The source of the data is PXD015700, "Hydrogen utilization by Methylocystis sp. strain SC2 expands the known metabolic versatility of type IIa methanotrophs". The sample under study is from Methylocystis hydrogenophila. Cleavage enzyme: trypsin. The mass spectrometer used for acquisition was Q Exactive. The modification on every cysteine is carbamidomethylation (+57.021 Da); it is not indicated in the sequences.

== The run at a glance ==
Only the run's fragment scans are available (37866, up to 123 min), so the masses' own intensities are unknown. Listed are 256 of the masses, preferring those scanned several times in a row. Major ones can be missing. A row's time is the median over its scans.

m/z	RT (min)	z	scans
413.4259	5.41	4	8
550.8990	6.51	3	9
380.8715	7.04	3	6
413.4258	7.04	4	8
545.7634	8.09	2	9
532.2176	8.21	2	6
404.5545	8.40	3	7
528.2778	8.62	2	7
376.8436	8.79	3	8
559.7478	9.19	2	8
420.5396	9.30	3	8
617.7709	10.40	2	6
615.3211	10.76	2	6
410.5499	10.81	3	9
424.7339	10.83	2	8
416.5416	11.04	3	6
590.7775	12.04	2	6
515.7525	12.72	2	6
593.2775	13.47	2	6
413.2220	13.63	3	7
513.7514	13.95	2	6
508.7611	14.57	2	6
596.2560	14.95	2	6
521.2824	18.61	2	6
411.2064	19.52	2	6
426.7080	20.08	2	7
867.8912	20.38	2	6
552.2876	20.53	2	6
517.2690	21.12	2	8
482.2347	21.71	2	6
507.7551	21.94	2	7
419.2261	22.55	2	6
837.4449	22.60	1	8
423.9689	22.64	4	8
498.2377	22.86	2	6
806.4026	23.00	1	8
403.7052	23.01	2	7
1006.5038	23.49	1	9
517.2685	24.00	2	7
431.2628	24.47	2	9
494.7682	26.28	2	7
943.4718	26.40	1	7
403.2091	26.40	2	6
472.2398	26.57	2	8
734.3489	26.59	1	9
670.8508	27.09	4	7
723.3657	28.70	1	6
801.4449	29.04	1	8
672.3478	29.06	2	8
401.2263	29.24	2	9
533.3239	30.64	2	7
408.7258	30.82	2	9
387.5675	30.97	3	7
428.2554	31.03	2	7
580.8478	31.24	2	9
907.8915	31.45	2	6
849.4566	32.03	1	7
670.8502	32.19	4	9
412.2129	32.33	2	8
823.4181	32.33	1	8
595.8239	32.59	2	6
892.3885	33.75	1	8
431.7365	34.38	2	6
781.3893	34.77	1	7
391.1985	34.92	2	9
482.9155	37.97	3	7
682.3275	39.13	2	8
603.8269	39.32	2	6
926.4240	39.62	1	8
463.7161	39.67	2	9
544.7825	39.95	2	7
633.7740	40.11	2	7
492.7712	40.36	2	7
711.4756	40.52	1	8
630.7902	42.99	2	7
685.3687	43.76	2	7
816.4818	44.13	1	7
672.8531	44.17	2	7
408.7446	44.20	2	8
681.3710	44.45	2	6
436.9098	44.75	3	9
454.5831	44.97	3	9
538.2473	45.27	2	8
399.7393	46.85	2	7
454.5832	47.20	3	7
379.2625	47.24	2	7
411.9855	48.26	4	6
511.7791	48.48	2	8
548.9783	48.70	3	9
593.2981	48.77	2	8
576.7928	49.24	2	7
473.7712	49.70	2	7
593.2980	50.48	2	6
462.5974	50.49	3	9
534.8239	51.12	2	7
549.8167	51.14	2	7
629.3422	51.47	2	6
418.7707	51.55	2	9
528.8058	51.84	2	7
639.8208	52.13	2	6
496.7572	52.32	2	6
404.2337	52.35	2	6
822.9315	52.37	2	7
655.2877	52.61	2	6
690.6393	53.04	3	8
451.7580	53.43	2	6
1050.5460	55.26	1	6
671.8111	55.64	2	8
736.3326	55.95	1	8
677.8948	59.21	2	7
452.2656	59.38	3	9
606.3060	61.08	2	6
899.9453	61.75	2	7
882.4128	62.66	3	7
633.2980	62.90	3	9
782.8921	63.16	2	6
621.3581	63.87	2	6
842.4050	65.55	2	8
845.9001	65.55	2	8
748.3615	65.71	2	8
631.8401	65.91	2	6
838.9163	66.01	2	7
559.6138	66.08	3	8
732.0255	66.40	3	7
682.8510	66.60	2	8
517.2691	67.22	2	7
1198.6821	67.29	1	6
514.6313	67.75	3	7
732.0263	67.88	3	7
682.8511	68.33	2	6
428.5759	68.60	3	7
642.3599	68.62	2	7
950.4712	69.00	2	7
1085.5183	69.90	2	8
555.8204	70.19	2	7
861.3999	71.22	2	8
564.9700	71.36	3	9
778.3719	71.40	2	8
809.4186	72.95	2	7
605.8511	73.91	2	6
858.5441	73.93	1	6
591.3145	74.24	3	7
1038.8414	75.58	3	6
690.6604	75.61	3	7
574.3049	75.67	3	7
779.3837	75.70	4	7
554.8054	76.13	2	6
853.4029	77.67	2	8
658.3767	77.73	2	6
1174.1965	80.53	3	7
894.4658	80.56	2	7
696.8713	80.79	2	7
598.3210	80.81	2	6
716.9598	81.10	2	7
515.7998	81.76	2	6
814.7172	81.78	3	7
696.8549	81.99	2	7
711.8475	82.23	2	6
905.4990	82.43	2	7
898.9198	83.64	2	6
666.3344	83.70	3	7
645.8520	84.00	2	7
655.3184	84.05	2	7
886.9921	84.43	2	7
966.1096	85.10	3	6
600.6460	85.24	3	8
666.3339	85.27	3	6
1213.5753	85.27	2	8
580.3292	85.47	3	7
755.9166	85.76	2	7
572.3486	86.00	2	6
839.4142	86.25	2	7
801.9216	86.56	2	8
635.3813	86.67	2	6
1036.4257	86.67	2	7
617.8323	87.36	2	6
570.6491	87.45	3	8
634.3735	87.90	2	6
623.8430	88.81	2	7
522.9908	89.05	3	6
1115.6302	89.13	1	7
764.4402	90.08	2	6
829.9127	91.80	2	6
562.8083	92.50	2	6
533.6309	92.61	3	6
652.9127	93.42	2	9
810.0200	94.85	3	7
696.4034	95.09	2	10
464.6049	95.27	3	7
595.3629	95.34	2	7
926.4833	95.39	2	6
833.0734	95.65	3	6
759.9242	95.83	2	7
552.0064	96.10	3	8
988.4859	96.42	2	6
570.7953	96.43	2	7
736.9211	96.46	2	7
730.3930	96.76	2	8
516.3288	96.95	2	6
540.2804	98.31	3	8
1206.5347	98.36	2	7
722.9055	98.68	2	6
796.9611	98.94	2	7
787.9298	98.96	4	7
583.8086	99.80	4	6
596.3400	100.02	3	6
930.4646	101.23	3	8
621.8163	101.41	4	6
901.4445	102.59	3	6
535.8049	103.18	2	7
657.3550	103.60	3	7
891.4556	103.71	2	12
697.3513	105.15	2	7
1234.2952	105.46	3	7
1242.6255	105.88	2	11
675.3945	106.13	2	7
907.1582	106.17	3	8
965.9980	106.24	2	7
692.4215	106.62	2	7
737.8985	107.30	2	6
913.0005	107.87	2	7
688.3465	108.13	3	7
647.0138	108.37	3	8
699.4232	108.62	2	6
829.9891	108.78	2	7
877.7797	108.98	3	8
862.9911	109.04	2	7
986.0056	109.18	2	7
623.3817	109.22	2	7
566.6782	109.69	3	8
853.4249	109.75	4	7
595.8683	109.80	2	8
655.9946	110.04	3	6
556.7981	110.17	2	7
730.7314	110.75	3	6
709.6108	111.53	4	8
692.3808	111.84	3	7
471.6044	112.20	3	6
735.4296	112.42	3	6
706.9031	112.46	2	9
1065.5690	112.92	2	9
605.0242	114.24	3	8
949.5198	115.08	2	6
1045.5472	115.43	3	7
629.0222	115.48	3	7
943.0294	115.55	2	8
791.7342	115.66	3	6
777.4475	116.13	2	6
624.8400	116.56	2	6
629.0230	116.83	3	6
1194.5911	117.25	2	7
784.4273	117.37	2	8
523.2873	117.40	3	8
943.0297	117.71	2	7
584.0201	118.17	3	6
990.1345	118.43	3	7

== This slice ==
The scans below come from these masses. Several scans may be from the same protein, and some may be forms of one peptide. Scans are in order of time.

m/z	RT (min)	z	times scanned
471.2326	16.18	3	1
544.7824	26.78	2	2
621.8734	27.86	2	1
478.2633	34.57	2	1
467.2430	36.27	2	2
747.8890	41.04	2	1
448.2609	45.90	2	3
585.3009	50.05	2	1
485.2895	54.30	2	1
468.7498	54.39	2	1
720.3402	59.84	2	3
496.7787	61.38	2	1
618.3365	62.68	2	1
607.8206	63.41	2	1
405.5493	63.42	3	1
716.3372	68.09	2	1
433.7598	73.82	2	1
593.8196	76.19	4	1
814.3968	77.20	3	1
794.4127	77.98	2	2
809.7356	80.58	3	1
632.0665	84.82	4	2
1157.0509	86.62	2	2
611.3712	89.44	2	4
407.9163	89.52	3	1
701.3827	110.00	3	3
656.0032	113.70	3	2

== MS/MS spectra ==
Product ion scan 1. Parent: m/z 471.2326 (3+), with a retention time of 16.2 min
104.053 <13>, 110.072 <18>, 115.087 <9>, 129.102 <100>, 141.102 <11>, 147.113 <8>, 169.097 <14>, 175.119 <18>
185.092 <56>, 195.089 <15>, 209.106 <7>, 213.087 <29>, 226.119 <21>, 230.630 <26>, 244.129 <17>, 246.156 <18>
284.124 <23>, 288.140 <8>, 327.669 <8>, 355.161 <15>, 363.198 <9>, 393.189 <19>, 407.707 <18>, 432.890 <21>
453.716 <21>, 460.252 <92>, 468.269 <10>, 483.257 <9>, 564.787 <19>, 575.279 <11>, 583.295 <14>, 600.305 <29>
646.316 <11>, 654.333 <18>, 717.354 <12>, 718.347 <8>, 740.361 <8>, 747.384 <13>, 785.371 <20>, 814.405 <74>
Annotated peaks: none
Interpretation: not identified

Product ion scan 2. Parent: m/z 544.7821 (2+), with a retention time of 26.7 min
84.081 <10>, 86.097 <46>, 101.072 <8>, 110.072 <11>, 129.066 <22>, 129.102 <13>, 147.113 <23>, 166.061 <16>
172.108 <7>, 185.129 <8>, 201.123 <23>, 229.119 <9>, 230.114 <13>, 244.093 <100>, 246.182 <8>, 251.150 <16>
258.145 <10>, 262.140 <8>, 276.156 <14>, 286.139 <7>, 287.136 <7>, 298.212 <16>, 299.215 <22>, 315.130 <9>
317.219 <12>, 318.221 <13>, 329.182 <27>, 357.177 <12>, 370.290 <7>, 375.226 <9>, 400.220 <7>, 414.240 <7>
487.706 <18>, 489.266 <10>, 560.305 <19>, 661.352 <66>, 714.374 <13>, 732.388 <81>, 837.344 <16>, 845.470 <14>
Annotated peaks:
ion	m/z
imm. K-NH3	84.081
imm. L/I	86.097
a2	101.072
b2	129.066
y1-H2O	129.102
y1	147.113
internal-LA	185.129
internal-DL-CO	201.123
internal-DL	229.119
b3	244.093
y2-H2O	258.145
y2	276.156
internal-GDL	286.139
internal-TAN	287.136
a4	329.182
b4	357.177
y3	375.226
y4	489.266
y5	560.305
y6	661.352
y7-H2O	714.374
y7	732.388
y8	845.470
Interpretation: AGDLATANVEK
Probability correct: 0.99

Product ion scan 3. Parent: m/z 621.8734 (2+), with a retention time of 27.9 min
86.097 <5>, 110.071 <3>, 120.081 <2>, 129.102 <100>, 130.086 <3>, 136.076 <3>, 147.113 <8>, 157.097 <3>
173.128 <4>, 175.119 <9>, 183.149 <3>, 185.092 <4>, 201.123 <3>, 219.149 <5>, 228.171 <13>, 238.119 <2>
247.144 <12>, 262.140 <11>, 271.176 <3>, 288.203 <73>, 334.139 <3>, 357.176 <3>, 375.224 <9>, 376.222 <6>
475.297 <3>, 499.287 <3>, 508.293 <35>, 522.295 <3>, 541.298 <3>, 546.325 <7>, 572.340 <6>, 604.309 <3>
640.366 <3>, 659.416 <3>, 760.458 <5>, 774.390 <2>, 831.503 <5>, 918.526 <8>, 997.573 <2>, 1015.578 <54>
Annotated peaks:
ion	m/z
imm. L/I	86.097
y1-H2O	129.102
y1-NH3	130.086
y1	147.113
b2	228.171
internal-PSAT	357.176
y3	376.222
y10-H2O 2+	499.287
y10 2+	508.293
internal-PSATIA	541.298
y5	546.325
y11 2+	572.340
y6	659.416
y7	760.458
y9	918.526
y10-H2O	997.573
y10	1015.578
Interpretation: VKPSATIAVTQK
Probability correct: 0.99

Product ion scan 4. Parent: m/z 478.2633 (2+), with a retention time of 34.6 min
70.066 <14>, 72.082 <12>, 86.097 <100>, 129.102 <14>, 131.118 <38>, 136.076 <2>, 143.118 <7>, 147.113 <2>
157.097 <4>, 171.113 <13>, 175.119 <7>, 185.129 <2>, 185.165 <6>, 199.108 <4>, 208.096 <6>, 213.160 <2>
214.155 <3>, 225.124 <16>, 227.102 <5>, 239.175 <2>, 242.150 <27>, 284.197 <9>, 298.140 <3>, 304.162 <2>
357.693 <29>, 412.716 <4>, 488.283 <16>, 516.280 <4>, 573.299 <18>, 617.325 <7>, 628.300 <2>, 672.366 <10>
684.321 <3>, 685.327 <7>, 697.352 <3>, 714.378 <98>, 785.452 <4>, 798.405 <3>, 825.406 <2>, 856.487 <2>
Annotated peaks:
ion	m/z
imm. P	70.066
imm. L/I	86.097
y1	175.119
internal-AL	185.129
internal-PE-CO	199.108
a2	214.155
b2-NH3	225.124
internal-PE	227.102
b2	242.150
internal-PEA	298.140
y2	304.162
y6 2+	357.693
y7-H2O 2+	412.716
y4	488.283
y5	617.325
y6-NH3	697.352
y6	714.378
y7-NH3	825.406
Interpretation: LQPEALER
Probability correct: 0.99

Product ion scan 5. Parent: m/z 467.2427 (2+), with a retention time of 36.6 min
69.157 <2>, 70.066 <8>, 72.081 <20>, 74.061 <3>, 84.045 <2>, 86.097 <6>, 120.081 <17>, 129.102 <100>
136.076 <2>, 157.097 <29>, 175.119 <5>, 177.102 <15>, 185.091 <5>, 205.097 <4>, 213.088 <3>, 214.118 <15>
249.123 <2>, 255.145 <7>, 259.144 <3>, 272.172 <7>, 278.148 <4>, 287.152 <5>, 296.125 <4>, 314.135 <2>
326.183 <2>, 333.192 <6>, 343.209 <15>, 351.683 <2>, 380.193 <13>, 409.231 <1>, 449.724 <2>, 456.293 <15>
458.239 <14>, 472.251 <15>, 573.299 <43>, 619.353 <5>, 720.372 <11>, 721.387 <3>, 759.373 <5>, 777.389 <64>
Annotated peaks:
ion	m/z
imm. P	70.066
imm. V	72.081
imm. T	74.061
imm. E-H2O	84.045
imm. F	120.081
a2	129.102
b2	157.097
y1	175.119
internal-GF-CO	177.102
internal-GF	205.097
b3	214.118
internal-FT	249.123
y2-NH3	255.145
y2	272.172
y5-H2O 2+	278.148
y5 2+	287.152
y3-NH3	326.183
y3	343.209
y6-H2O 2+	351.683
y7-H2O 2+	380.193
prec-H2O 2+	458.239
y4	472.251
y5	573.299
y6	720.372
b8	759.373
y7	777.389
Interpretation: GVGFTEAPR
Probability correct: 0.99

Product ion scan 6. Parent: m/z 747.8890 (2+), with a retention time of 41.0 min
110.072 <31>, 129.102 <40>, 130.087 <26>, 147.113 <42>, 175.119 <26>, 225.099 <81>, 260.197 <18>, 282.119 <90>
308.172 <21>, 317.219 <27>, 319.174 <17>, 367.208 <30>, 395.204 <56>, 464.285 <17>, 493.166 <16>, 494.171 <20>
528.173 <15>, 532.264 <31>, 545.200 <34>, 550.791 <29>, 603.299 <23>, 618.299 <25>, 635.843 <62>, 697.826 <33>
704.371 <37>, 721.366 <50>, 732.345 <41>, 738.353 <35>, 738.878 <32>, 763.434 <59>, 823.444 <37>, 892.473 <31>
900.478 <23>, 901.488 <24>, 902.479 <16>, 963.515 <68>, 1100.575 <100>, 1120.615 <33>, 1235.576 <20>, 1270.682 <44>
Annotated peaks:
ion	m/z
imm. H	110.072
y1-H2O	129.102
y1-NH3	130.087
y1	147.113
b2	225.099
y2	260.197
b3	282.119
internal-HGI	308.172
y3	317.219
a4	367.208
b4	395.204
y4	464.285
b5	532.264
y10 2+	550.791
b6	603.299
b12 2+	618.299
y12 2+	635.843
y13 2+	704.371
b7	732.345
prec-H2O 2+	738.878
y7	763.434
y8	892.473
y9	963.515
y10	1100.575
b12	1235.576
y12	1270.682
Interpretation: SHGIHAEPTTFGLK
Probability correct: 0.99

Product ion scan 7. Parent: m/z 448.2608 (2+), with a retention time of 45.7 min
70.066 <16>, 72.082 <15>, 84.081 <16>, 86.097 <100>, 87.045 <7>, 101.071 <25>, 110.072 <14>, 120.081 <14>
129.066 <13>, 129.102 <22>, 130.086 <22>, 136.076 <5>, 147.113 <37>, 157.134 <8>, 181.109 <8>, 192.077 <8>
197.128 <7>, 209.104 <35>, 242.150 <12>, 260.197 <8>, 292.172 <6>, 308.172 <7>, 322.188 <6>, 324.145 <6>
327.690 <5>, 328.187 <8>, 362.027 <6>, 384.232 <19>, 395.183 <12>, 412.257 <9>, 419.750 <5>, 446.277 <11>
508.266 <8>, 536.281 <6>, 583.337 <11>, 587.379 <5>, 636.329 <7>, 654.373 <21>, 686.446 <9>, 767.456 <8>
Annotated peaks:
ion	m/z
imm. K-NH3	84.081
imm. L/I	86.097
a2	101.071
imm. H	110.072
b2	129.066
y1-H2O	129.102
y1-NH3	130.086
y1	147.113
b3	242.150
y2	260.197
y4 2+	292.172
internal-LAH	322.188
internal-HW	324.145
y5 2+	327.690
y6 2+	384.232
internal-AHW	395.183
y7 2+	419.750
y3	446.277
internal-LAHW	508.266
y4	583.337
b6	636.329
y5	654.373
y6	767.456
Interpretation: GALAHWIK
Probability correct: 0.99
Looks chimeric with: AHVLDVLK, charge 2, m/z 447.77; its peaks: b2 209.104, b3 308.172, b5 536.281, y5 587.379, y6 686.446

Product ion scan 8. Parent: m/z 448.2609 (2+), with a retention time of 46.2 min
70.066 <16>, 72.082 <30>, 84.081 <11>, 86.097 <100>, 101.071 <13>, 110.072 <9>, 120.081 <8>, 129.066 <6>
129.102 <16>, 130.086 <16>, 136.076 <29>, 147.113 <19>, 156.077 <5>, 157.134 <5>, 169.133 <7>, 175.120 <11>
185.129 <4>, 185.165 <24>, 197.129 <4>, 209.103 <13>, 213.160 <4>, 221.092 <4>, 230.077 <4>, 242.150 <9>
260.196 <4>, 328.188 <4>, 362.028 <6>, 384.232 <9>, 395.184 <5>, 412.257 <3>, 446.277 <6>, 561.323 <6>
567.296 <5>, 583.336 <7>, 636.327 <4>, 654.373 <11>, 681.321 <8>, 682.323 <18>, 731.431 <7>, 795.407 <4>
The same precursor as scan 7. Shared peaks include scan 7's b3, b6, y1, y2, y3, y4, y5 and y6 2+.
Annotated peaks:
ion	m/z
imm. K-NH3	84.081
imm. L/I	86.097
a2	101.071
imm. H	110.072
b2	129.066
y1-H2O	129.102
y1-NH3	130.086
y1	147.113
internal-AL-CO	157.134
internal-AL	185.129
internal-AH	209.103
b3	242.150
y2	260.196
y6 2+	384.232
internal-AHW	395.184
y3	446.277
y4	583.336
b6	636.327
y5	654.373
Interpretation: GALAHWIK
Probability correct: 0.99

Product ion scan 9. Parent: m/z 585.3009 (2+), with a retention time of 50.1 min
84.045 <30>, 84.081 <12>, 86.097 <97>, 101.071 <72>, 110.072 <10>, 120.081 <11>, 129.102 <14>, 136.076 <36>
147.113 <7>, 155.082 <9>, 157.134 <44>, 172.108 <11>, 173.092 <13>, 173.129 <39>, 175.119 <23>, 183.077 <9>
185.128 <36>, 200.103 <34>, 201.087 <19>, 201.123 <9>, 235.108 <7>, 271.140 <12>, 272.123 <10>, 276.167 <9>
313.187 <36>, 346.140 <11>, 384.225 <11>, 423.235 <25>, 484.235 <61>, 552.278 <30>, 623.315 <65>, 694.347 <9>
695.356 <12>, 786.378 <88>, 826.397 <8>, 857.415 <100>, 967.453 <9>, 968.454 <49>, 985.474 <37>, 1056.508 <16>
Annotated peaks:
ion	m/z
imm. E-H2O	84.045
imm. L/I	86.097
imm. Q	101.071
imm. F	120.081
imm. Y	136.076
a2	157.134
internal-AQ-CO	172.108
internal-AE-CO	173.092
y1	175.119
internal-AE-H2O	183.077
b2	185.128
internal-AQ	200.103
internal-AE	201.087
internal-AY	235.108
internal-AQA	271.140
y2	276.167
b3	313.187
b4	384.225
y3	423.235
y8-H2O 2+	484.235
y4	552.278
y5	623.315
y6	786.378
y7	857.415
y8-NH3	968.454
y8	985.474
y9	1056.508
Interpretation: LAQAYAEFTR
Probability correct: 0.99

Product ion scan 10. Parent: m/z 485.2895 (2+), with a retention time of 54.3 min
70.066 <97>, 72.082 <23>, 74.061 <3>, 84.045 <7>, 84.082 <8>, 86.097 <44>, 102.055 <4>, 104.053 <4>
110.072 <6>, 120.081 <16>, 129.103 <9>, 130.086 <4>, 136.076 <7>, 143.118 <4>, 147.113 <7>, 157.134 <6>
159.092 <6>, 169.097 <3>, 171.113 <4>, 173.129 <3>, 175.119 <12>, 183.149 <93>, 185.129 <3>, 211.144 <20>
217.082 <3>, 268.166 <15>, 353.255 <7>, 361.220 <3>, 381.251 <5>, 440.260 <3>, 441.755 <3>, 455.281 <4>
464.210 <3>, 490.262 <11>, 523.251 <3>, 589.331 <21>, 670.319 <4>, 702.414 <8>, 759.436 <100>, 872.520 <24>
Annotated peaks:
ion	m/z
imm. P	70.066
imm. V	72.082
imm. E-H2O	84.045
imm. L/I	86.097
imm. E	102.055
internal-IG-CO	143.118
internal-IG	171.113
y1	175.119
a2	183.149
b2	211.144
b3	268.166
a4	353.255
y3	361.220
b4	381.251
y4	490.262
y5	589.331
y6	702.414
y7	759.436
y8	872.520
Interpretation: PIGLVEVSR
Probability correct: 0.99

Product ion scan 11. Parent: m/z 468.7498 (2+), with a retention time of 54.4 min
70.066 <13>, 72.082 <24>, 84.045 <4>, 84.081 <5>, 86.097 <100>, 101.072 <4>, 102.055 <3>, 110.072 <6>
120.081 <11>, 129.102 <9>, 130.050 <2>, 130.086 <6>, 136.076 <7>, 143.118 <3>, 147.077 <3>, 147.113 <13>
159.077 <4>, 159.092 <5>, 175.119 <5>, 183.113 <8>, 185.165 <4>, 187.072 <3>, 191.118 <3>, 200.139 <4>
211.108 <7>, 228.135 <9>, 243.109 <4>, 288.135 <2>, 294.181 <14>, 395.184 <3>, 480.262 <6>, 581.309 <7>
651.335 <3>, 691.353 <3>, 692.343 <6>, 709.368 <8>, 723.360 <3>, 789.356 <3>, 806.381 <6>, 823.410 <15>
Annotated peaks:
ion	m/z
imm. Q-NH3	84.045
imm. K-NH3	84.081
imm. L/I	86.097
imm. Q	101.072
imm. F	120.081
y1-H2O	129.102
y1-NH3	130.086
y1	147.113
imm. W	159.092
a2	200.139
b2-NH3	211.108
b2	228.135
internal-NQ	243.109
internal-TW	288.135
y2	294.181
y3	480.262
y4	581.309
y5-H2O	691.353
y5-NH3	692.343
y5	709.368
y6-NH3	806.381
y6	823.410
Interpretation: LNQTWFK
Probability correct: 0.99

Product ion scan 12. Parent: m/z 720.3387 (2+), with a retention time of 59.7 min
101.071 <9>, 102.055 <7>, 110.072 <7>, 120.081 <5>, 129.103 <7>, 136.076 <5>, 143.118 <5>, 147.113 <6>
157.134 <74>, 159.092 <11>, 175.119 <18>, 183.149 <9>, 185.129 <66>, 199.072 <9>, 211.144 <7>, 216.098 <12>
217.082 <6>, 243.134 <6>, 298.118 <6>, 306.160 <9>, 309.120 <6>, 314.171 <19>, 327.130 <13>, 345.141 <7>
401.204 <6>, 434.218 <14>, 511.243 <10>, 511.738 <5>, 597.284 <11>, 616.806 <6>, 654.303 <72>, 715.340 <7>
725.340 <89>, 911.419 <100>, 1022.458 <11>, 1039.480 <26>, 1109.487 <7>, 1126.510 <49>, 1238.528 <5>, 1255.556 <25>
Annotated peaks:
ion	m/z
imm. Q	101.071
imm. E	102.055
imm. Y	136.076
a2	157.134
imm. W	159.092
y1	175.119
b2	185.129
internal-ES-H2O	199.072
internal-SQ	216.098
internal-ES	217.082
internal-LE	243.134
y2	306.160
b3	314.171
internal-ESQ-H2O	327.130
internal-ESQ	345.141
b4	401.204
y3	434.218
y4	597.284
y5	654.303
b6	715.340
y6	725.340
y7	911.419
y8-NH3	1022.458
y8	1039.480
y9-NH3	1109.487
y9	1126.510
y10-NH3	1238.528
y10	1255.556
Interpretation: ALESQWAGYQMR
Probability correct: 0.99

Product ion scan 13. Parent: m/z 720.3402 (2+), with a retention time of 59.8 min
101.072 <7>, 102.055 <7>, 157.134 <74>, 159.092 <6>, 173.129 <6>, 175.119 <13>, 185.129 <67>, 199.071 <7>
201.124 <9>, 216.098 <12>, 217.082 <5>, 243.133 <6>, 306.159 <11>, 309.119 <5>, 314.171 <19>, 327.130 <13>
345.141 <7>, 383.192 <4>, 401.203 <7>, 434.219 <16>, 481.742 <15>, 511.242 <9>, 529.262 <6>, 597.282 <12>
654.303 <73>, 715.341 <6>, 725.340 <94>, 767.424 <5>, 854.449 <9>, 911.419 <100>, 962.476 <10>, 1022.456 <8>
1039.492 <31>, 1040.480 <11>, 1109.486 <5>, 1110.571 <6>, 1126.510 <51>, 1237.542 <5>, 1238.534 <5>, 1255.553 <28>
Same precursor as scan 12 and at about the same time. Recurring here: that scan's y2, y3, y4, y5, y6, y7, y9 and y10.
Annotated peaks:
ion	m/z
imm. Q	101.072
imm. E	102.055
a2	157.134
imm. W	159.092
y1	175.119
b2	185.129
internal-ES-H2O	199.071
internal-SQ	216.098
internal-ES	217.082
internal-LE	243.133
y2	306.159
b3	314.171
internal-ESQ-H2O	327.130
internal-ESQ	345.141
b4-H2O	383.192
b4	401.203
y3	434.219
b5	529.262
y4	597.282
y5	654.303
b6	715.341
y6	725.340
y7	911.419
y8-NH3	1022.456
y9-NH3	1109.486
y9	1126.510
y10-H2O	1237.542
y10-NH3	1238.534
y10	1255.553
Interpretation: ALESQWAGYQMR
Probability correct: 0.99

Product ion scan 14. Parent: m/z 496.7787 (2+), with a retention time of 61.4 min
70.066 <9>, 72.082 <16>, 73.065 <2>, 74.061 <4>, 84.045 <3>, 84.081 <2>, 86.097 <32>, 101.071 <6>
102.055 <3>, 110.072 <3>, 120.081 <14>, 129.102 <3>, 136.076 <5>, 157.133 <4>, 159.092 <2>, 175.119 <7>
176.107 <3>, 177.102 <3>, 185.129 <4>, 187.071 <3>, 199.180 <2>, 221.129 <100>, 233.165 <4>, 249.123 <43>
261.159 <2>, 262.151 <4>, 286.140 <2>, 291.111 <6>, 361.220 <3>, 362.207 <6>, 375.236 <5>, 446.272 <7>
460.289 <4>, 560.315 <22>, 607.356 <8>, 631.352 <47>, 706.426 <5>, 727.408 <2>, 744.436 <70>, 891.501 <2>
Annotated peaks:
ion	m/z
a1	74.061
imm. L/I	86.097
imm. F	120.081
internal-LA-CO	157.133
y1	175.119
internal-LA	185.129
a2	221.129
internal-FL-CO	233.165
b2	249.123
internal-FL	261.159
y2	262.151
b3	362.207
y3	375.236
y4	446.272
y5	560.315
y6	631.352
y7-NH3	727.408
y7	744.436
y8	891.501
Interpretation: TFLANALSR
Probability correct: 0.99

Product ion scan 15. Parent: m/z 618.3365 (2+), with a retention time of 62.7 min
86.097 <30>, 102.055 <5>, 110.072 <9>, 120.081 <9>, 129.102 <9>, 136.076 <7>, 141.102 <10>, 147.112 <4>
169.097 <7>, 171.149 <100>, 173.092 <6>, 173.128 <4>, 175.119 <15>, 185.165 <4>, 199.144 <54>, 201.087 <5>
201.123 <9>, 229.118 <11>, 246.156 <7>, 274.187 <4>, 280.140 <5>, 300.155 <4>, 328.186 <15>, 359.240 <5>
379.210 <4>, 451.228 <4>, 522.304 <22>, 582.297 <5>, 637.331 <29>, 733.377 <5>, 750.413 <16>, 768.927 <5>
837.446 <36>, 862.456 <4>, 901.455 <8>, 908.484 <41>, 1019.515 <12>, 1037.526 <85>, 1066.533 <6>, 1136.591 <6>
Annotated peaks:
ion	m/z
imm. L/I	86.097
imm. E	102.055
imm. Y	136.076
a2	171.149
internal-EA-CO	173.092
internal-SI-CO	173.128
y1	175.119
b2	199.144
internal-EA	201.087
internal-SI	201.123
internal-VE	229.118
y2	246.156
internal-VEA	300.155
b3	328.186
y3	359.240
y4	522.304
y5	637.331
y6	750.413
y7	837.446
y8	908.484
y9-H2O	1019.515
y9	1037.526
y10	1136.591
Interpretation: VVEASIDYLAR
Probability correct: 0.99

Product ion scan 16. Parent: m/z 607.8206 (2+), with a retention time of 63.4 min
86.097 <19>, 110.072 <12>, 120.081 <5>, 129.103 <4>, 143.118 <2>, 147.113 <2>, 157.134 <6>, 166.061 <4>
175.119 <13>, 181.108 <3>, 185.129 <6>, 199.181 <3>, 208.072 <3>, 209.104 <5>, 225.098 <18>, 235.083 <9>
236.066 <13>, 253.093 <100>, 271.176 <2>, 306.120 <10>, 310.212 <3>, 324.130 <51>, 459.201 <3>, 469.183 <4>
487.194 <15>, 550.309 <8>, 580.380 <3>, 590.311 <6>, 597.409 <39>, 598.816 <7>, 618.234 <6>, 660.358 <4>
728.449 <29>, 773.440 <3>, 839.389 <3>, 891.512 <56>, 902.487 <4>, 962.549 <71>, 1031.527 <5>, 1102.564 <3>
Annotated peaks:
ion	m/z
imm. L/I	86.097
imm. H	110.072
y1	175.119
internal-HA-CO	181.108
internal-HA	209.104
a2	225.098
b2-H2O	235.083
b2	253.093
y2-NH3	271.176
b3-H2O	306.120
internal-PIV	310.212
b3	324.130
a4	459.201
b4-H2O	469.183
b4	487.194
y9 2+	550.309
y5-NH3	580.380
y5	597.409
prec-H2O 2+	598.816
b5	618.234
y6	728.449
y7	891.512
y8	962.549
Interpretation: DHAYMPIVIR
Probability correct: 0.99

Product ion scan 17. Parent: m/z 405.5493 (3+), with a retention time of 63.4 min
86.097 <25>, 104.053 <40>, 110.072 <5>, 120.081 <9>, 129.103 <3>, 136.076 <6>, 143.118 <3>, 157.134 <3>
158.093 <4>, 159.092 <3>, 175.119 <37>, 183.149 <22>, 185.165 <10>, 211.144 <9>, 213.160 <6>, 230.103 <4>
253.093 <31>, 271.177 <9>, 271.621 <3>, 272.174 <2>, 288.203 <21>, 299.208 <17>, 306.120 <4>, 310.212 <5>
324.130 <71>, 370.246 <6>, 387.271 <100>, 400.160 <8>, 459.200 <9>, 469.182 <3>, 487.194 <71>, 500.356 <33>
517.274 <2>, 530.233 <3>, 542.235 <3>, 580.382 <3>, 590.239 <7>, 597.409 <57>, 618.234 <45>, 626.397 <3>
The same neutral mass as scan 16, in a different charge state and at about the same time. Shared peaks include that scan's b2, b3, b4, b5, y1 and y5.
Annotated peaks:
ion	m/z
imm. L/I	86.097
imm. M	104.053
imm. H	110.072
imm. Y	136.076
y1-NH3	158.093
y1	175.119
internal-PI-CO	183.149
internal-IV-CO	185.165
internal-PI	211.144
internal-IV	213.160
b2	253.093
y2-NH3	271.177
y2	288.203
y5 2+	299.208
b3-H2O	306.120
internal-PIV	310.212
b3	324.130
y3-NH3	370.246
y3	387.271
a4	459.200
b4-H2O	469.182
b4	487.194
y4	500.356
y5-NH3	580.382
a5	590.239
y5	597.409
b5	618.234
Interpretation: DHAYMPIVIR
Probability correct: 0.99

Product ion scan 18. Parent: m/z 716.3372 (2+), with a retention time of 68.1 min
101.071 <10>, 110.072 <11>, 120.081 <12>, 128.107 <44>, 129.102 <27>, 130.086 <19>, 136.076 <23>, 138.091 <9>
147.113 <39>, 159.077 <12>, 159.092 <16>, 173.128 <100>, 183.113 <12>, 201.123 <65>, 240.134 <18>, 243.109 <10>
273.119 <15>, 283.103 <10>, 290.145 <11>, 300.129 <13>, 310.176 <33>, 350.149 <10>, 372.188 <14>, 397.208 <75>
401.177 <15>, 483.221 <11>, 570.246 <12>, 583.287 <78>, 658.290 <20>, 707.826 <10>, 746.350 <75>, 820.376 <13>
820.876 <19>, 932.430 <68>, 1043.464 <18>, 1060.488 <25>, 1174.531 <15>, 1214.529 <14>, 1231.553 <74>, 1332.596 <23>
Annotated peaks:
ion	m/z
imm. Q	101.071
y1-H2O	129.102
y1-NH3	130.086
imm. Y	136.076
y1	147.113
internal-TG	159.077
imm. W	159.092
a2	173.128
b2-H2O	183.113
b2	201.123
b3-H2O	240.134
internal-NQ	243.109
internal-TGN	273.119
internal-GNQ	300.129
y2	310.176
internal-WY	350.149
b4	372.188
y3	397.208
internal-TGNQ	401.177
b5-NH3	483.221
y4	583.287
y10-NH3 2+	658.290
prec-NH3 2+	707.826
y5	746.350
y6	932.430
y7-NH3	1043.464
y7	1060.488
y8	1174.531
y9-NH3	1214.529
y9	1231.553
y10	1332.596
Interpretation: VTGNQWYWSYK
Probability correct: 0.99

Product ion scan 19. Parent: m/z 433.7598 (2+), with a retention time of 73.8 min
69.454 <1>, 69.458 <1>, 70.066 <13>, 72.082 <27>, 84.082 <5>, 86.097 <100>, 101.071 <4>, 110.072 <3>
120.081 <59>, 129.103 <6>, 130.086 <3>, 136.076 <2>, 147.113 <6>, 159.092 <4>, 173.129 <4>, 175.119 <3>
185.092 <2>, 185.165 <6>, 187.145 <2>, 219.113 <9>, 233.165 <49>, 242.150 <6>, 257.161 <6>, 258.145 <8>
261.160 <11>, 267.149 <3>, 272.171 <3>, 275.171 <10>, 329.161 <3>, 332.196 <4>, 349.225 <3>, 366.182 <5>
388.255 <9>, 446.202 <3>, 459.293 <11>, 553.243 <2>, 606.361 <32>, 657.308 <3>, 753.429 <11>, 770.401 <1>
Annotated peaks:
ion	m/z
imm. K-NH3	84.082
imm. L/I	86.097
imm. Q	101.071
imm. F	120.081
y1-H2O	129.103
y1-NH3	130.086
y1	147.113
internal-FA	219.113
a2	233.165
internal-LQ	242.150
y2-H2O	257.161
y2-NH3	258.145
b2	261.160
y2	275.171
internal-FAL	332.196
internal-FFA	366.182
y3	388.255
y4	459.293
y5	606.361
y6	753.429
Interpretation: LFFALQK
Probability correct: 0.99

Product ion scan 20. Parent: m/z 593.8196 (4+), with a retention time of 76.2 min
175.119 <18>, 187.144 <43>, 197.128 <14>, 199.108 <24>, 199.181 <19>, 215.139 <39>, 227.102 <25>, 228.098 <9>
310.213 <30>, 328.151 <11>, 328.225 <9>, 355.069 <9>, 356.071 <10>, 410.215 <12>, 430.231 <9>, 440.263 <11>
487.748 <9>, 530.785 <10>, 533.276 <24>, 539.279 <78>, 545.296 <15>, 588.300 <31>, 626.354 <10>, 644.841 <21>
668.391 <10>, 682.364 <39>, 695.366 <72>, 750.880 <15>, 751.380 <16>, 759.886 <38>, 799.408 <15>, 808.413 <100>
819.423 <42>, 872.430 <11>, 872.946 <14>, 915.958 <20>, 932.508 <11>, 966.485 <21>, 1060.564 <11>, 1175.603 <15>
Annotated peaks:
ion	m/z
y1	175.119
a2	187.144
b2-H2O	197.128
internal-PE-CO	199.108
b2	215.139
internal-PE	227.102
b3-H2O	310.213
internal-PET	328.151
b3	328.225
y6 2+	410.215
y10 3+	430.231
y8 2+	530.785
y13 3+	539.279
y9 2+	588.300
y10 2+	644.841
y5	682.364
y11 2+	695.366
y12-H2O 2+	750.880
y12-NH3 2+	751.380
y12 2+	759.886
y13-H2O 2+	799.408
y13 2+	808.413
y6	819.423
y16 2+	915.958
y7	932.508
y17 2+	966.485
y8	1060.564
y9	1175.603
Interpretation: ITILTSGAPETIDQIHHQLER
Probability correct: 0.99

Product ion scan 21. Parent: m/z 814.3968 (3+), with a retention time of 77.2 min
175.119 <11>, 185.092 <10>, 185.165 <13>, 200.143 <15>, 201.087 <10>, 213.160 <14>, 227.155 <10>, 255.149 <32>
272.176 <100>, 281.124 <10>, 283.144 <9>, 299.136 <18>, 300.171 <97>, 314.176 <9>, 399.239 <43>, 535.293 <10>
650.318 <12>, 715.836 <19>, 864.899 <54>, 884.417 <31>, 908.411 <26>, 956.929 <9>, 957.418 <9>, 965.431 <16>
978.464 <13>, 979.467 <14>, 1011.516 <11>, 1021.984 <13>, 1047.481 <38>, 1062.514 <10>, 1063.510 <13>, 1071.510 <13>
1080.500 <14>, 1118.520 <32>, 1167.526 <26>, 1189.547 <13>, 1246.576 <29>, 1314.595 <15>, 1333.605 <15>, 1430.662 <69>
Annotated peaks:
ion	m/z
internal-SP	185.092
internal-LV-CO	185.165
internal-LV	213.160
a2	272.176
internal-NSP-H2O	281.124
internal-NSP	299.136
b2	300.171
b3	399.239
y13 2+	715.836
y16 2+	864.899
y7	884.417
y17 2+	908.411
y18-NH3 2+	956.929
y18 2+	965.431
b9	1011.516
y19 2+	1021.984
y8	1047.481
y20-H2O 2+	1062.514
y20 2+	1071.510
y9	1118.520
y10	1189.547
y11	1246.576
y12	1333.605
y13	1430.662
Interpretation: WLVLNSPSNPSGAAYAFDEM[+15.9949]KK
Probability correct: 0.99

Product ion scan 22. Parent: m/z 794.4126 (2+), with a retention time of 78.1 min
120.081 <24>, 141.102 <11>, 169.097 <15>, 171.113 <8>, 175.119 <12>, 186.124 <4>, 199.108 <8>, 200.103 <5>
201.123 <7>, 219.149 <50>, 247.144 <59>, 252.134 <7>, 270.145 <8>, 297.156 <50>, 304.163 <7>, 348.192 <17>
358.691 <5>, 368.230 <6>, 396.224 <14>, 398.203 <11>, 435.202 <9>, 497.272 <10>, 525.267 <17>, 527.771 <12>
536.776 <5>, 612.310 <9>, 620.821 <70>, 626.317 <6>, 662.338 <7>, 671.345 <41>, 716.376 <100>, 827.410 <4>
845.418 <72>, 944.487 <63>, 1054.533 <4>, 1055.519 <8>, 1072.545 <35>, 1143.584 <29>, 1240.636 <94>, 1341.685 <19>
Annotated peaks:
ion	m/z
imm. F	120.081
internal-PA-CO	141.102
internal-PA	169.097
internal-TP-CO	171.113
y1	175.119
internal-TP	199.108
internal-AQ	200.103
internal-VT	201.123
a2	219.149
b2	247.144
internal-TPA-H2O	252.134
internal-TPA	270.145
internal-PAQ	297.156
y2	304.163
b3	348.192
internal-PAQV	396.224
internal-TPAQ	398.203
y3	435.202
internal-PAQVE	525.267
y9-H2O 2+	527.771
y9 2+	536.776
y11-NH3 2+	612.310
y11 2+	620.821
y12-H2O 2+	662.338
y12 2+	671.345
y6	716.376
y7-H2O	827.410
y7	845.418
y8	944.487
y9-H2O	1054.533
y9-NH3	1055.519
y9	1072.545
y10	1143.584
y11	1240.636
y12	1341.685
Interpretation: FVTPAQVEPALMER
Probability correct: 0.99

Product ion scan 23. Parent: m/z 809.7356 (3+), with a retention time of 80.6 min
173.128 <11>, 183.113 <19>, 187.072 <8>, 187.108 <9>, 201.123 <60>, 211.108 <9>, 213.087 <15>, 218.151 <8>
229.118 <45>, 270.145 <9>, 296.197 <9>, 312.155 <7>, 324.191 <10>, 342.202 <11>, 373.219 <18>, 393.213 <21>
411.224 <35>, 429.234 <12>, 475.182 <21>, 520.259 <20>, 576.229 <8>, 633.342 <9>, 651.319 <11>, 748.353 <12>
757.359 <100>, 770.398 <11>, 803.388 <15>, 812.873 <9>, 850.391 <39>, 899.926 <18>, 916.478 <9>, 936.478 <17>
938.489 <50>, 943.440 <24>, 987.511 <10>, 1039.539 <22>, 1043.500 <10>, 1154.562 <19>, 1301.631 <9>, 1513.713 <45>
Annotated peaks:
ion	m/z
internal-GE	187.072
internal-SV	187.108
a2	201.123
b2-H2O	211.108
internal-PD	213.087
y2	218.151
b2	229.118
internal-TPA	270.145
b3-H2O	324.191
b3	342.202
b4-H2O	411.224
b4	429.234
internal-PDFD	475.182
y5	520.259
internal-PDFDT	576.229
y6	633.342
y12 2+	651.319
y14-H2O 2+	748.353
y14 2+	757.359
y7	770.398
y15-H2O 2+	812.873
y16 2+	850.391
y17 2+	899.926
y9	938.489
y18 2+	943.440
y10	1039.539
y20 2+	1043.500
y11	1154.562
y12	1301.631
y14	1513.713
Interpretation: EVISLSVGEPDFDTPAHICAAAK
Probability correct: 0.99

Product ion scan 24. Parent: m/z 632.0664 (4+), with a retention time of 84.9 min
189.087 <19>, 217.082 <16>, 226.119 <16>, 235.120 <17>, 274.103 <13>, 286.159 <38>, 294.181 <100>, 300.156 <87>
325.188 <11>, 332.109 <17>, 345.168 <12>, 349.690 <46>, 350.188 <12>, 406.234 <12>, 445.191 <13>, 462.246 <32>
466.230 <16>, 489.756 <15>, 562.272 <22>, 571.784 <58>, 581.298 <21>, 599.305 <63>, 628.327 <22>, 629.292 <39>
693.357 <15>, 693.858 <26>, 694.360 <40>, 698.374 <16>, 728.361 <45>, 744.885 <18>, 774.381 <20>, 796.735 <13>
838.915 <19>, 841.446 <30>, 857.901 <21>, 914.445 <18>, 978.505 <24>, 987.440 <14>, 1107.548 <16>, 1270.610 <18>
Annotated peaks:
ion	m/z
internal-TD-CO	189.087
internal-TD	217.082
internal-PQ	226.119
b2	235.120
y2	294.181
b5 2+	300.156
internal-PQV	325.188
internal-TDD	332.109
b3-H2O	345.168
b6 2+	349.690
b7 2+	406.234
internal-LTDD	445.191
b4	462.246
y4	466.230
y8 2+	489.756
b14 3+	562.272
b10 2+	571.784
b5-H2O	581.298
b5	599.305
b11 2+	628.327
y5	629.292
b6	698.374
y6	728.361
b13 2+	774.381
y20 3+	796.735
y7	841.446
y14 2+	857.901
y15 2+	914.445
y8	978.505
y9	1107.548
y10	1270.610
Interpretation: HPQVHVLTDDIYEHLVYGDFK
Probability correct: 0.99

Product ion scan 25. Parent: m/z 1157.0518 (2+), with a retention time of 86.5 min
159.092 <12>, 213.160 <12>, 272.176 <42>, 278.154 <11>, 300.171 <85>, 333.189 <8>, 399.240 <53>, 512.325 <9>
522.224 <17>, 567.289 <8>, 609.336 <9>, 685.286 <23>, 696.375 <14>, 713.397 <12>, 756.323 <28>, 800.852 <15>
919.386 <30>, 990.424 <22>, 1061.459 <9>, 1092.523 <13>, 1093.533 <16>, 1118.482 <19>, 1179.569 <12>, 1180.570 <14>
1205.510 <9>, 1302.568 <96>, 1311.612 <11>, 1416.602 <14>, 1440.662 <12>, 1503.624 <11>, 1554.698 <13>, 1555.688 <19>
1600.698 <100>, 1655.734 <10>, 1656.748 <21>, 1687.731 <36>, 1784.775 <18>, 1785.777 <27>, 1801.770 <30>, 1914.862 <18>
Compared with scan 21, the neutral mass is about 128.08 Da lighter. The peaks in common include scan 21's b2 and b3. Moved by the same mass: scan 21's y7 to 756.323 (y6 here), y8 to 919.386 (y7 here), y9 to 990.424 (y8 here), y10 to 1061.459 (y9 here), y11 to 1118.482 (y10 here).
Annotated peaks:
ion	m/z
imm. W	159.092
internal-LV	213.160
a2	272.176
b2	300.171
b3	399.240
b4	512.325
b5-NH3	609.336
y5	685.286
b6-NH3	696.375
b6	713.397
y6	756.323
y15 2+	800.852
y7	919.386
y8	990.424
y9	1061.459
y10	1118.482
y11	1205.510
y12	1302.568
y13	1416.602
y15	1600.698
y16	1687.731
y17	1801.770
y18	1914.862
Interpretation: WLVLNSPSNPSGAAYAFDEM[+15.9949]K
Probability correct: 0.90

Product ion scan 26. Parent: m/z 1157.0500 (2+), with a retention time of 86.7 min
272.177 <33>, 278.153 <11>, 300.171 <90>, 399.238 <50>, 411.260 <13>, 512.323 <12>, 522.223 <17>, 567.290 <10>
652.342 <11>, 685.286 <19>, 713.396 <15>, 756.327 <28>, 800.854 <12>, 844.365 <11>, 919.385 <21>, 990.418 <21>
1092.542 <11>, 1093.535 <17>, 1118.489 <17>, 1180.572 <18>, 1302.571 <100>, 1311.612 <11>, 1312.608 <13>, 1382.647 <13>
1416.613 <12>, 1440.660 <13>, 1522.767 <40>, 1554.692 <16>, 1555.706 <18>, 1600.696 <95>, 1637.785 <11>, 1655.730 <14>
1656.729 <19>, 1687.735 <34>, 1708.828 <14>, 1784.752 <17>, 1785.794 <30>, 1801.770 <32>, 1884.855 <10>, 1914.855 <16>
Same precursor as scan 25 and at about the same time. Recurring here: scan 25's y10, y12, y13, y15, y15 2+, y16, y17 and y18.
Annotated peaks:
ion	m/z
a2	272.177
b2	300.171
b3	399.238
b4	512.323
y5	685.286
b6	713.396
y6	756.327
y15 2+	800.854
y16 2+	844.365
y7	919.385
y8	990.418
y10	1118.489
y12	1302.571
y13	1416.613
y15	1600.696
y16	1687.735
y17-NH3	1784.752
y17	1801.770
y18	1914.855
Interpretation: WLVLNSPSNPSGAAYAFDEM[+15.9949]K
Probability correct: 0.99
Looks chimeric with: LGTVAYADPQQEQFLGYSLGR, charge 2, m/z 1157.08; its peaks: y6 652.342, y13 1522.767, y14 1637.785, y15 1708.828

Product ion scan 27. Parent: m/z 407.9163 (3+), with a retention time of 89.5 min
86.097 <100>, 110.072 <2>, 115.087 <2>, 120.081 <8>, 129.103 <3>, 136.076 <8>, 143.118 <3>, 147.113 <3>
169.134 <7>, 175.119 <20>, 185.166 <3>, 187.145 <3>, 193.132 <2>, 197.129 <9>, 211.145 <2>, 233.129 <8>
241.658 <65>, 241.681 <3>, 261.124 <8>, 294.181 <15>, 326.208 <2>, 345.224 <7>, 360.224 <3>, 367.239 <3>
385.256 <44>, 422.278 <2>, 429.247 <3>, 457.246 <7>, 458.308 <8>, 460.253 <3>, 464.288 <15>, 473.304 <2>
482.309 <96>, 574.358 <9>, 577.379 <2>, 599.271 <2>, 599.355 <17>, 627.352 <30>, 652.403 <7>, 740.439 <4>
Annotated peaks:
ion	m/z
imm. L/I	86.097
imm. Y	136.076
internal-PV-CO	169.134
y1	175.119
y3 2+	193.132
internal-PV	197.129
internal-IP	211.145
a2	233.129
y4 2+	241.658
b2	261.124
internal-PPV	294.181
y3	385.256
a4	429.247
b4	457.246
internal-PPVLG	464.288
y4	482.309
a6	599.355
b6	627.352
b7	740.439
Interpretation: YPPVLGIPPLR
Probability correct: 0.99

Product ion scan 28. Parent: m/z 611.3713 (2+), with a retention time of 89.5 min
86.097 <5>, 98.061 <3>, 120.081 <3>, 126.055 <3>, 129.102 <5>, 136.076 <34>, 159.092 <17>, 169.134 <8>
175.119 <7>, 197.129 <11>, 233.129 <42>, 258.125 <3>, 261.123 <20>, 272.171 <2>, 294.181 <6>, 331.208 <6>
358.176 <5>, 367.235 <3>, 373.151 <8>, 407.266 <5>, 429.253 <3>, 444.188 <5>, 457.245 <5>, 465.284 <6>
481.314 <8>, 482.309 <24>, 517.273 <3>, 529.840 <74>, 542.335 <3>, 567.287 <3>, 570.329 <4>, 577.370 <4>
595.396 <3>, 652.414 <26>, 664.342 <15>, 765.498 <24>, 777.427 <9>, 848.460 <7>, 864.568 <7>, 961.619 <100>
The same neutral mass as scan 27, at another charge and at about the same time. The peaks in common include scan 27's b2, b4, y1 and y4.
Annotated peaks:
ion	m/z
imm. L/I	86.097
imm. Y	136.076
internal-PV-CO	169.134
y1	175.119
internal-PV	197.129
a2	233.129
b2	261.123
internal-PPV	294.181
b3	358.176
internal-PVLG	367.235
internal-PPVL	407.266
a4	429.253
b4	457.245
y4-NH3	465.284
y9 2+	481.314
y4	482.309
y10 2+	529.840
a5	542.335
b5	570.329
internal-PPVLGI	577.370
y5	595.396
y6	652.414
y7	765.498
y8	864.568
y9	961.619
Interpretation: YPPVLGIPPLR
Probability correct: 0.99

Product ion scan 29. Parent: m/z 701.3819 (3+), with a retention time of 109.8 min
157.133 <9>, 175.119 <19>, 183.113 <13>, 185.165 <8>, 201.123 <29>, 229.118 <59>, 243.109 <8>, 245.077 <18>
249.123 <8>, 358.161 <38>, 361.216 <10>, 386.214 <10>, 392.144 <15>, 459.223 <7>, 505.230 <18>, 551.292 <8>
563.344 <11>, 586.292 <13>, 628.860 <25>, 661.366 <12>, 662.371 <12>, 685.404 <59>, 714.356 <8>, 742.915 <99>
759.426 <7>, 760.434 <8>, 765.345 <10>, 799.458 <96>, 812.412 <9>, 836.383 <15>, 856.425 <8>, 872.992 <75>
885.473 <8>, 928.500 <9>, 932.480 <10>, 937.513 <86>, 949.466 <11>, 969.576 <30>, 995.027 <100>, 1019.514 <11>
Annotated peaks:
ion	m/z
y1	175.119
a2	201.123
b2	229.118
internal-DE	245.077
b3	358.161
y3	361.216
internal-DEF	392.144
b4	505.230
y10 2+	563.344
y11 2+	628.860
y12 2+	685.404
y13 2+	742.915
y14 2+	799.458
y15 2+	872.992
y16-H2O 2+	928.500
y16 2+	937.513
y9	969.576
y17 2+	995.027
Interpretation: IDEFIDLMRPIGLVEVSR
Probability correct: 0.99

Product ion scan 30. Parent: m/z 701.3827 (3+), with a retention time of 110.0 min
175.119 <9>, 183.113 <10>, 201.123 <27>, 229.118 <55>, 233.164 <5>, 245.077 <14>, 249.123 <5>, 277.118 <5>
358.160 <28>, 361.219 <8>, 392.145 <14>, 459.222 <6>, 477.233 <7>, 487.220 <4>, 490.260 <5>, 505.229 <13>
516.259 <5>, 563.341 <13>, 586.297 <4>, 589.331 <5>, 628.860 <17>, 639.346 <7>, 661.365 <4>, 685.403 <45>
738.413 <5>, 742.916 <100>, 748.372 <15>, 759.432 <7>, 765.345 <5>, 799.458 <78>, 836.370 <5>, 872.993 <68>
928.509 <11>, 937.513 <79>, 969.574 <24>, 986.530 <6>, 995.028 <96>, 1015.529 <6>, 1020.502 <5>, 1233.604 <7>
Same precursor as scan 29 and at about the same time. Shared peaks include scan 29's y10 2+, y11 2+, y12 2+, y13 2+, y14 2+, y15 2+, y16 2+ and y17 2+.
Annotated peaks:
ion	m/z
y1	175.119
a2	201.123
b2	229.118
internal-DE	245.077
internal-EF-CO	249.123
internal-EF	277.118
b3	358.160
y3	361.219
internal-DEF	392.145
a4	477.233
b4-H2O	487.220
y4	490.260
b4	505.229
internal-DLMR	516.259
y10 2+	563.341
y5	589.331
y11 2+	628.860
y12 2+	685.403
y13 2+	742.916
y7	759.432
y14 2+	799.458
y15 2+	872.993
y16-H2O 2+	928.509
y16 2+	937.513
y9	969.574
y17 2+	995.028
Interpretation: IDEFIDLMRPIGLVEVSR
Probability correct: 0.99

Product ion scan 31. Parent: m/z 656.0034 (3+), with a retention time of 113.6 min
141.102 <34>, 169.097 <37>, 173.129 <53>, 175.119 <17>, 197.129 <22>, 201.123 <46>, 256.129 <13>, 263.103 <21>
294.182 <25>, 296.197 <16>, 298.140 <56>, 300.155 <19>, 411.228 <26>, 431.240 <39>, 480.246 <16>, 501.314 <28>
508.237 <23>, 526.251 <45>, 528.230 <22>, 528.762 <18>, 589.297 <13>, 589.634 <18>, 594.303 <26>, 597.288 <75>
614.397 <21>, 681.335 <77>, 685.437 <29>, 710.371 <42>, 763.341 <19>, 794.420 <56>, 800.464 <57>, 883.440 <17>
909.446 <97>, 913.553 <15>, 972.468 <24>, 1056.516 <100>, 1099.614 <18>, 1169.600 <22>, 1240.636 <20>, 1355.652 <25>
Annotated peaks:
ion	m/z
internal-PA-CO	141.102
internal-PA	169.097
a2	173.129
b2	201.123
internal-SPA	256.129
internal-FD	263.103
y2	294.182
internal-PAE	298.140
internal-LDA	300.155
y3	431.240
b5-H2O	480.246
internal-PAELD	526.251
y8 2+	528.762
y15 3+	589.297
y15 3+ iso1	589.634
y4	594.303
internal-PAELDA	597.288
y5	681.335
y6	794.420
y15 2+	883.440
y7	909.446
y8	1056.516
y9	1169.600
y10	1240.636
y11	1355.652
Interpretation: LSPAELDALFDLSYHFK
Probability correct: 0.99

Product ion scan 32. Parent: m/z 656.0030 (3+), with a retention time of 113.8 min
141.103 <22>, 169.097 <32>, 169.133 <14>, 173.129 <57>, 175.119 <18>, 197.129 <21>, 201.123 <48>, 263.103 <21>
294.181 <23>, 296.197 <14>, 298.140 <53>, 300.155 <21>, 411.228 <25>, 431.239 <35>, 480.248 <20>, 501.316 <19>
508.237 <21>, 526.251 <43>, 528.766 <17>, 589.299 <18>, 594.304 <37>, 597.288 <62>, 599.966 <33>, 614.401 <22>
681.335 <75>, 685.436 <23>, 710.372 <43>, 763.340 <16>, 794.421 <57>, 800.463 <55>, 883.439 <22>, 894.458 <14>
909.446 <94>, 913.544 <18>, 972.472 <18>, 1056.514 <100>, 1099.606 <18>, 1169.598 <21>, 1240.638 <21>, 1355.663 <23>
The same precursor as scan 31 and at about the same time. Recurring here: that scan's y7, y8, y8 2+, y9, y10, y11, y15 2+ and y15 3+.
Annotated peaks:
ion	m/z
internal-PA-CO	141.103
internal-PA	169.097
a2	173.129
b2	201.123
internal-FD	263.103
y2	294.181
internal-PAE	298.140
internal-LDA	300.155
y3	431.239
b5-H2O	480.248
internal-PAELD	526.251
y8 2+	528.766
y15 3+	589.299
y4	594.304
internal-PAELDA	597.288
y5	681.335
y6	794.421
y15 2+	883.439
y7	909.446
y8	1056.514
y9	1169.598
y10	1240.638
y11	1355.663
Interpretation: LSPAELDALFDLSYHFK
Probability correct: 0.99

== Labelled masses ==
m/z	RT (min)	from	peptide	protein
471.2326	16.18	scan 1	unassigned	-
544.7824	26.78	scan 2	AGDLATANVEK	Uptake hydrogenase large subunit (A0A3G8MAN2)
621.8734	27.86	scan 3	VKPSATIAVTQK	Aminotransferase (A0A3G8M4Z8)
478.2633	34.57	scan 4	LQPEALER	Aminotransferase (A0A3G8M4Z8)
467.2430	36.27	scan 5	GVGFTEAPR	Uptake hydrogenase large subunit (A0A3G8MAN2)
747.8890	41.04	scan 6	SHGIHAEPTTFGLK	Adenylosuccinate lyase (A0A3G8M784)
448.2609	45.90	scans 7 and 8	GALAHWIK	Uptake hydrogenase large subunit (A0A3G8MAN2)
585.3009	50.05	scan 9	LAQAYAEFTR	a variant or close relative of Adenylosuccinate lyase (A0A3G8M784)
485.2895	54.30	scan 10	PIGLVEVSR	ilvN
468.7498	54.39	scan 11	LNQTWFK	coxB
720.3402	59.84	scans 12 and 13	ALESQWAGYQMR	Uptake hydrogenase large subunit (A0A3G8MAN2)
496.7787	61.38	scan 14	TFLANALSR	Aminotransferase (A0A3G8M4Z8)
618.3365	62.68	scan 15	VVEASIDYLAR	hemE
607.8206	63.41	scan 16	DHAYMPIVIR	coxB
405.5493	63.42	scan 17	DHAYMPIVIR	coxB
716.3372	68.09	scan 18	VTGNQWYWSYK	coxB
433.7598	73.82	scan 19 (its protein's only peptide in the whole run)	LFFALQK	Trans-aconitate 2-methyltransferase (A0A3G8M7M6) (rests on one peptide)
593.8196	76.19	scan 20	ITILTSGAPETIDQIHHQLER	ilvN
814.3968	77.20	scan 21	WLVLNSPSNPSGAAYAFDEM[+15.9949]KK	Aminotransferase (A0A3G8M4Z8)
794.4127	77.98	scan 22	FVTPAQVEPALMER	Aminotransferase (A0A3G8M4Z8)
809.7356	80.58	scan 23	EVISLSVGEPDFDTPAHICAAAK	Aminotransferase (A0A3G8M4Z8)
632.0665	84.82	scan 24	HPQVHVLTDDIYEHLVYGDFK	Aminotransferase (A0A3G8M4Z8)
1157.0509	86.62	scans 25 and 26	WLVLNSPSNPSGAAYAFDEM[+15.9949]K	Aminotransferase (A0A3G8M4Z8)
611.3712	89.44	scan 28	YPPVLGIPPLR	Aminotransferase (A0A3G8M4Z8)
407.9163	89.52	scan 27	YPPVLGIPPLR	Aminotransferase (A0A3G8M4Z8)
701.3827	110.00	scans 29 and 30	IDEFIDLMRPIGLVEVSR	ilvN
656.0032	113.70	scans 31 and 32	LSPAELDALFDLSYHFK	Adenylosuccinate lyase (A0A3G8M784)

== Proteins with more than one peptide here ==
- Scans 2, 5, 7, 8, 12 and 13: 4 peptides of Uptake hydrogenase large subunit (EHO51_17480, A0A3G8MAN2, Methylocystis rosea). These scans cover residues 482-493, 505-515 and 527-543 of its 623 residues.
- Scans 3, 4, 14, 21, 22, 23, 24, 25, 26, 27 and 28: 9 peptides of Aminotransferase (EHO51_08570, A0A3G8M4Z8, Methylocystis rosea). These scans cover residues 2-22, 32-54, 64-74, 152-159, 167-188 and 196-230 of its 400 residues.
- Scans 6, 9, 31 and 32: 3 peptides of Adenylosuccinate lyase (EHO51_10075, A0A3G8M784, Methylocystis rosea) or of its close relatives.
- Scans 10, 20, 29 and 30: 3 peptides of Acetolactate synthase small subunit (ilvN, A0ABX6EHZ5, Methylocystis rosea). These scans cover residues 67-87 and 153-170 of its 183 residues.
- Scans 11, 16, 17 and 18: 3 peptides of Cytochrome c oxidase subunit 2 (coxB, A0ABX6EH44, Methylocystis rosea). These scans cover residues 140-150, 222-228 and 246-255 of its 287 residues.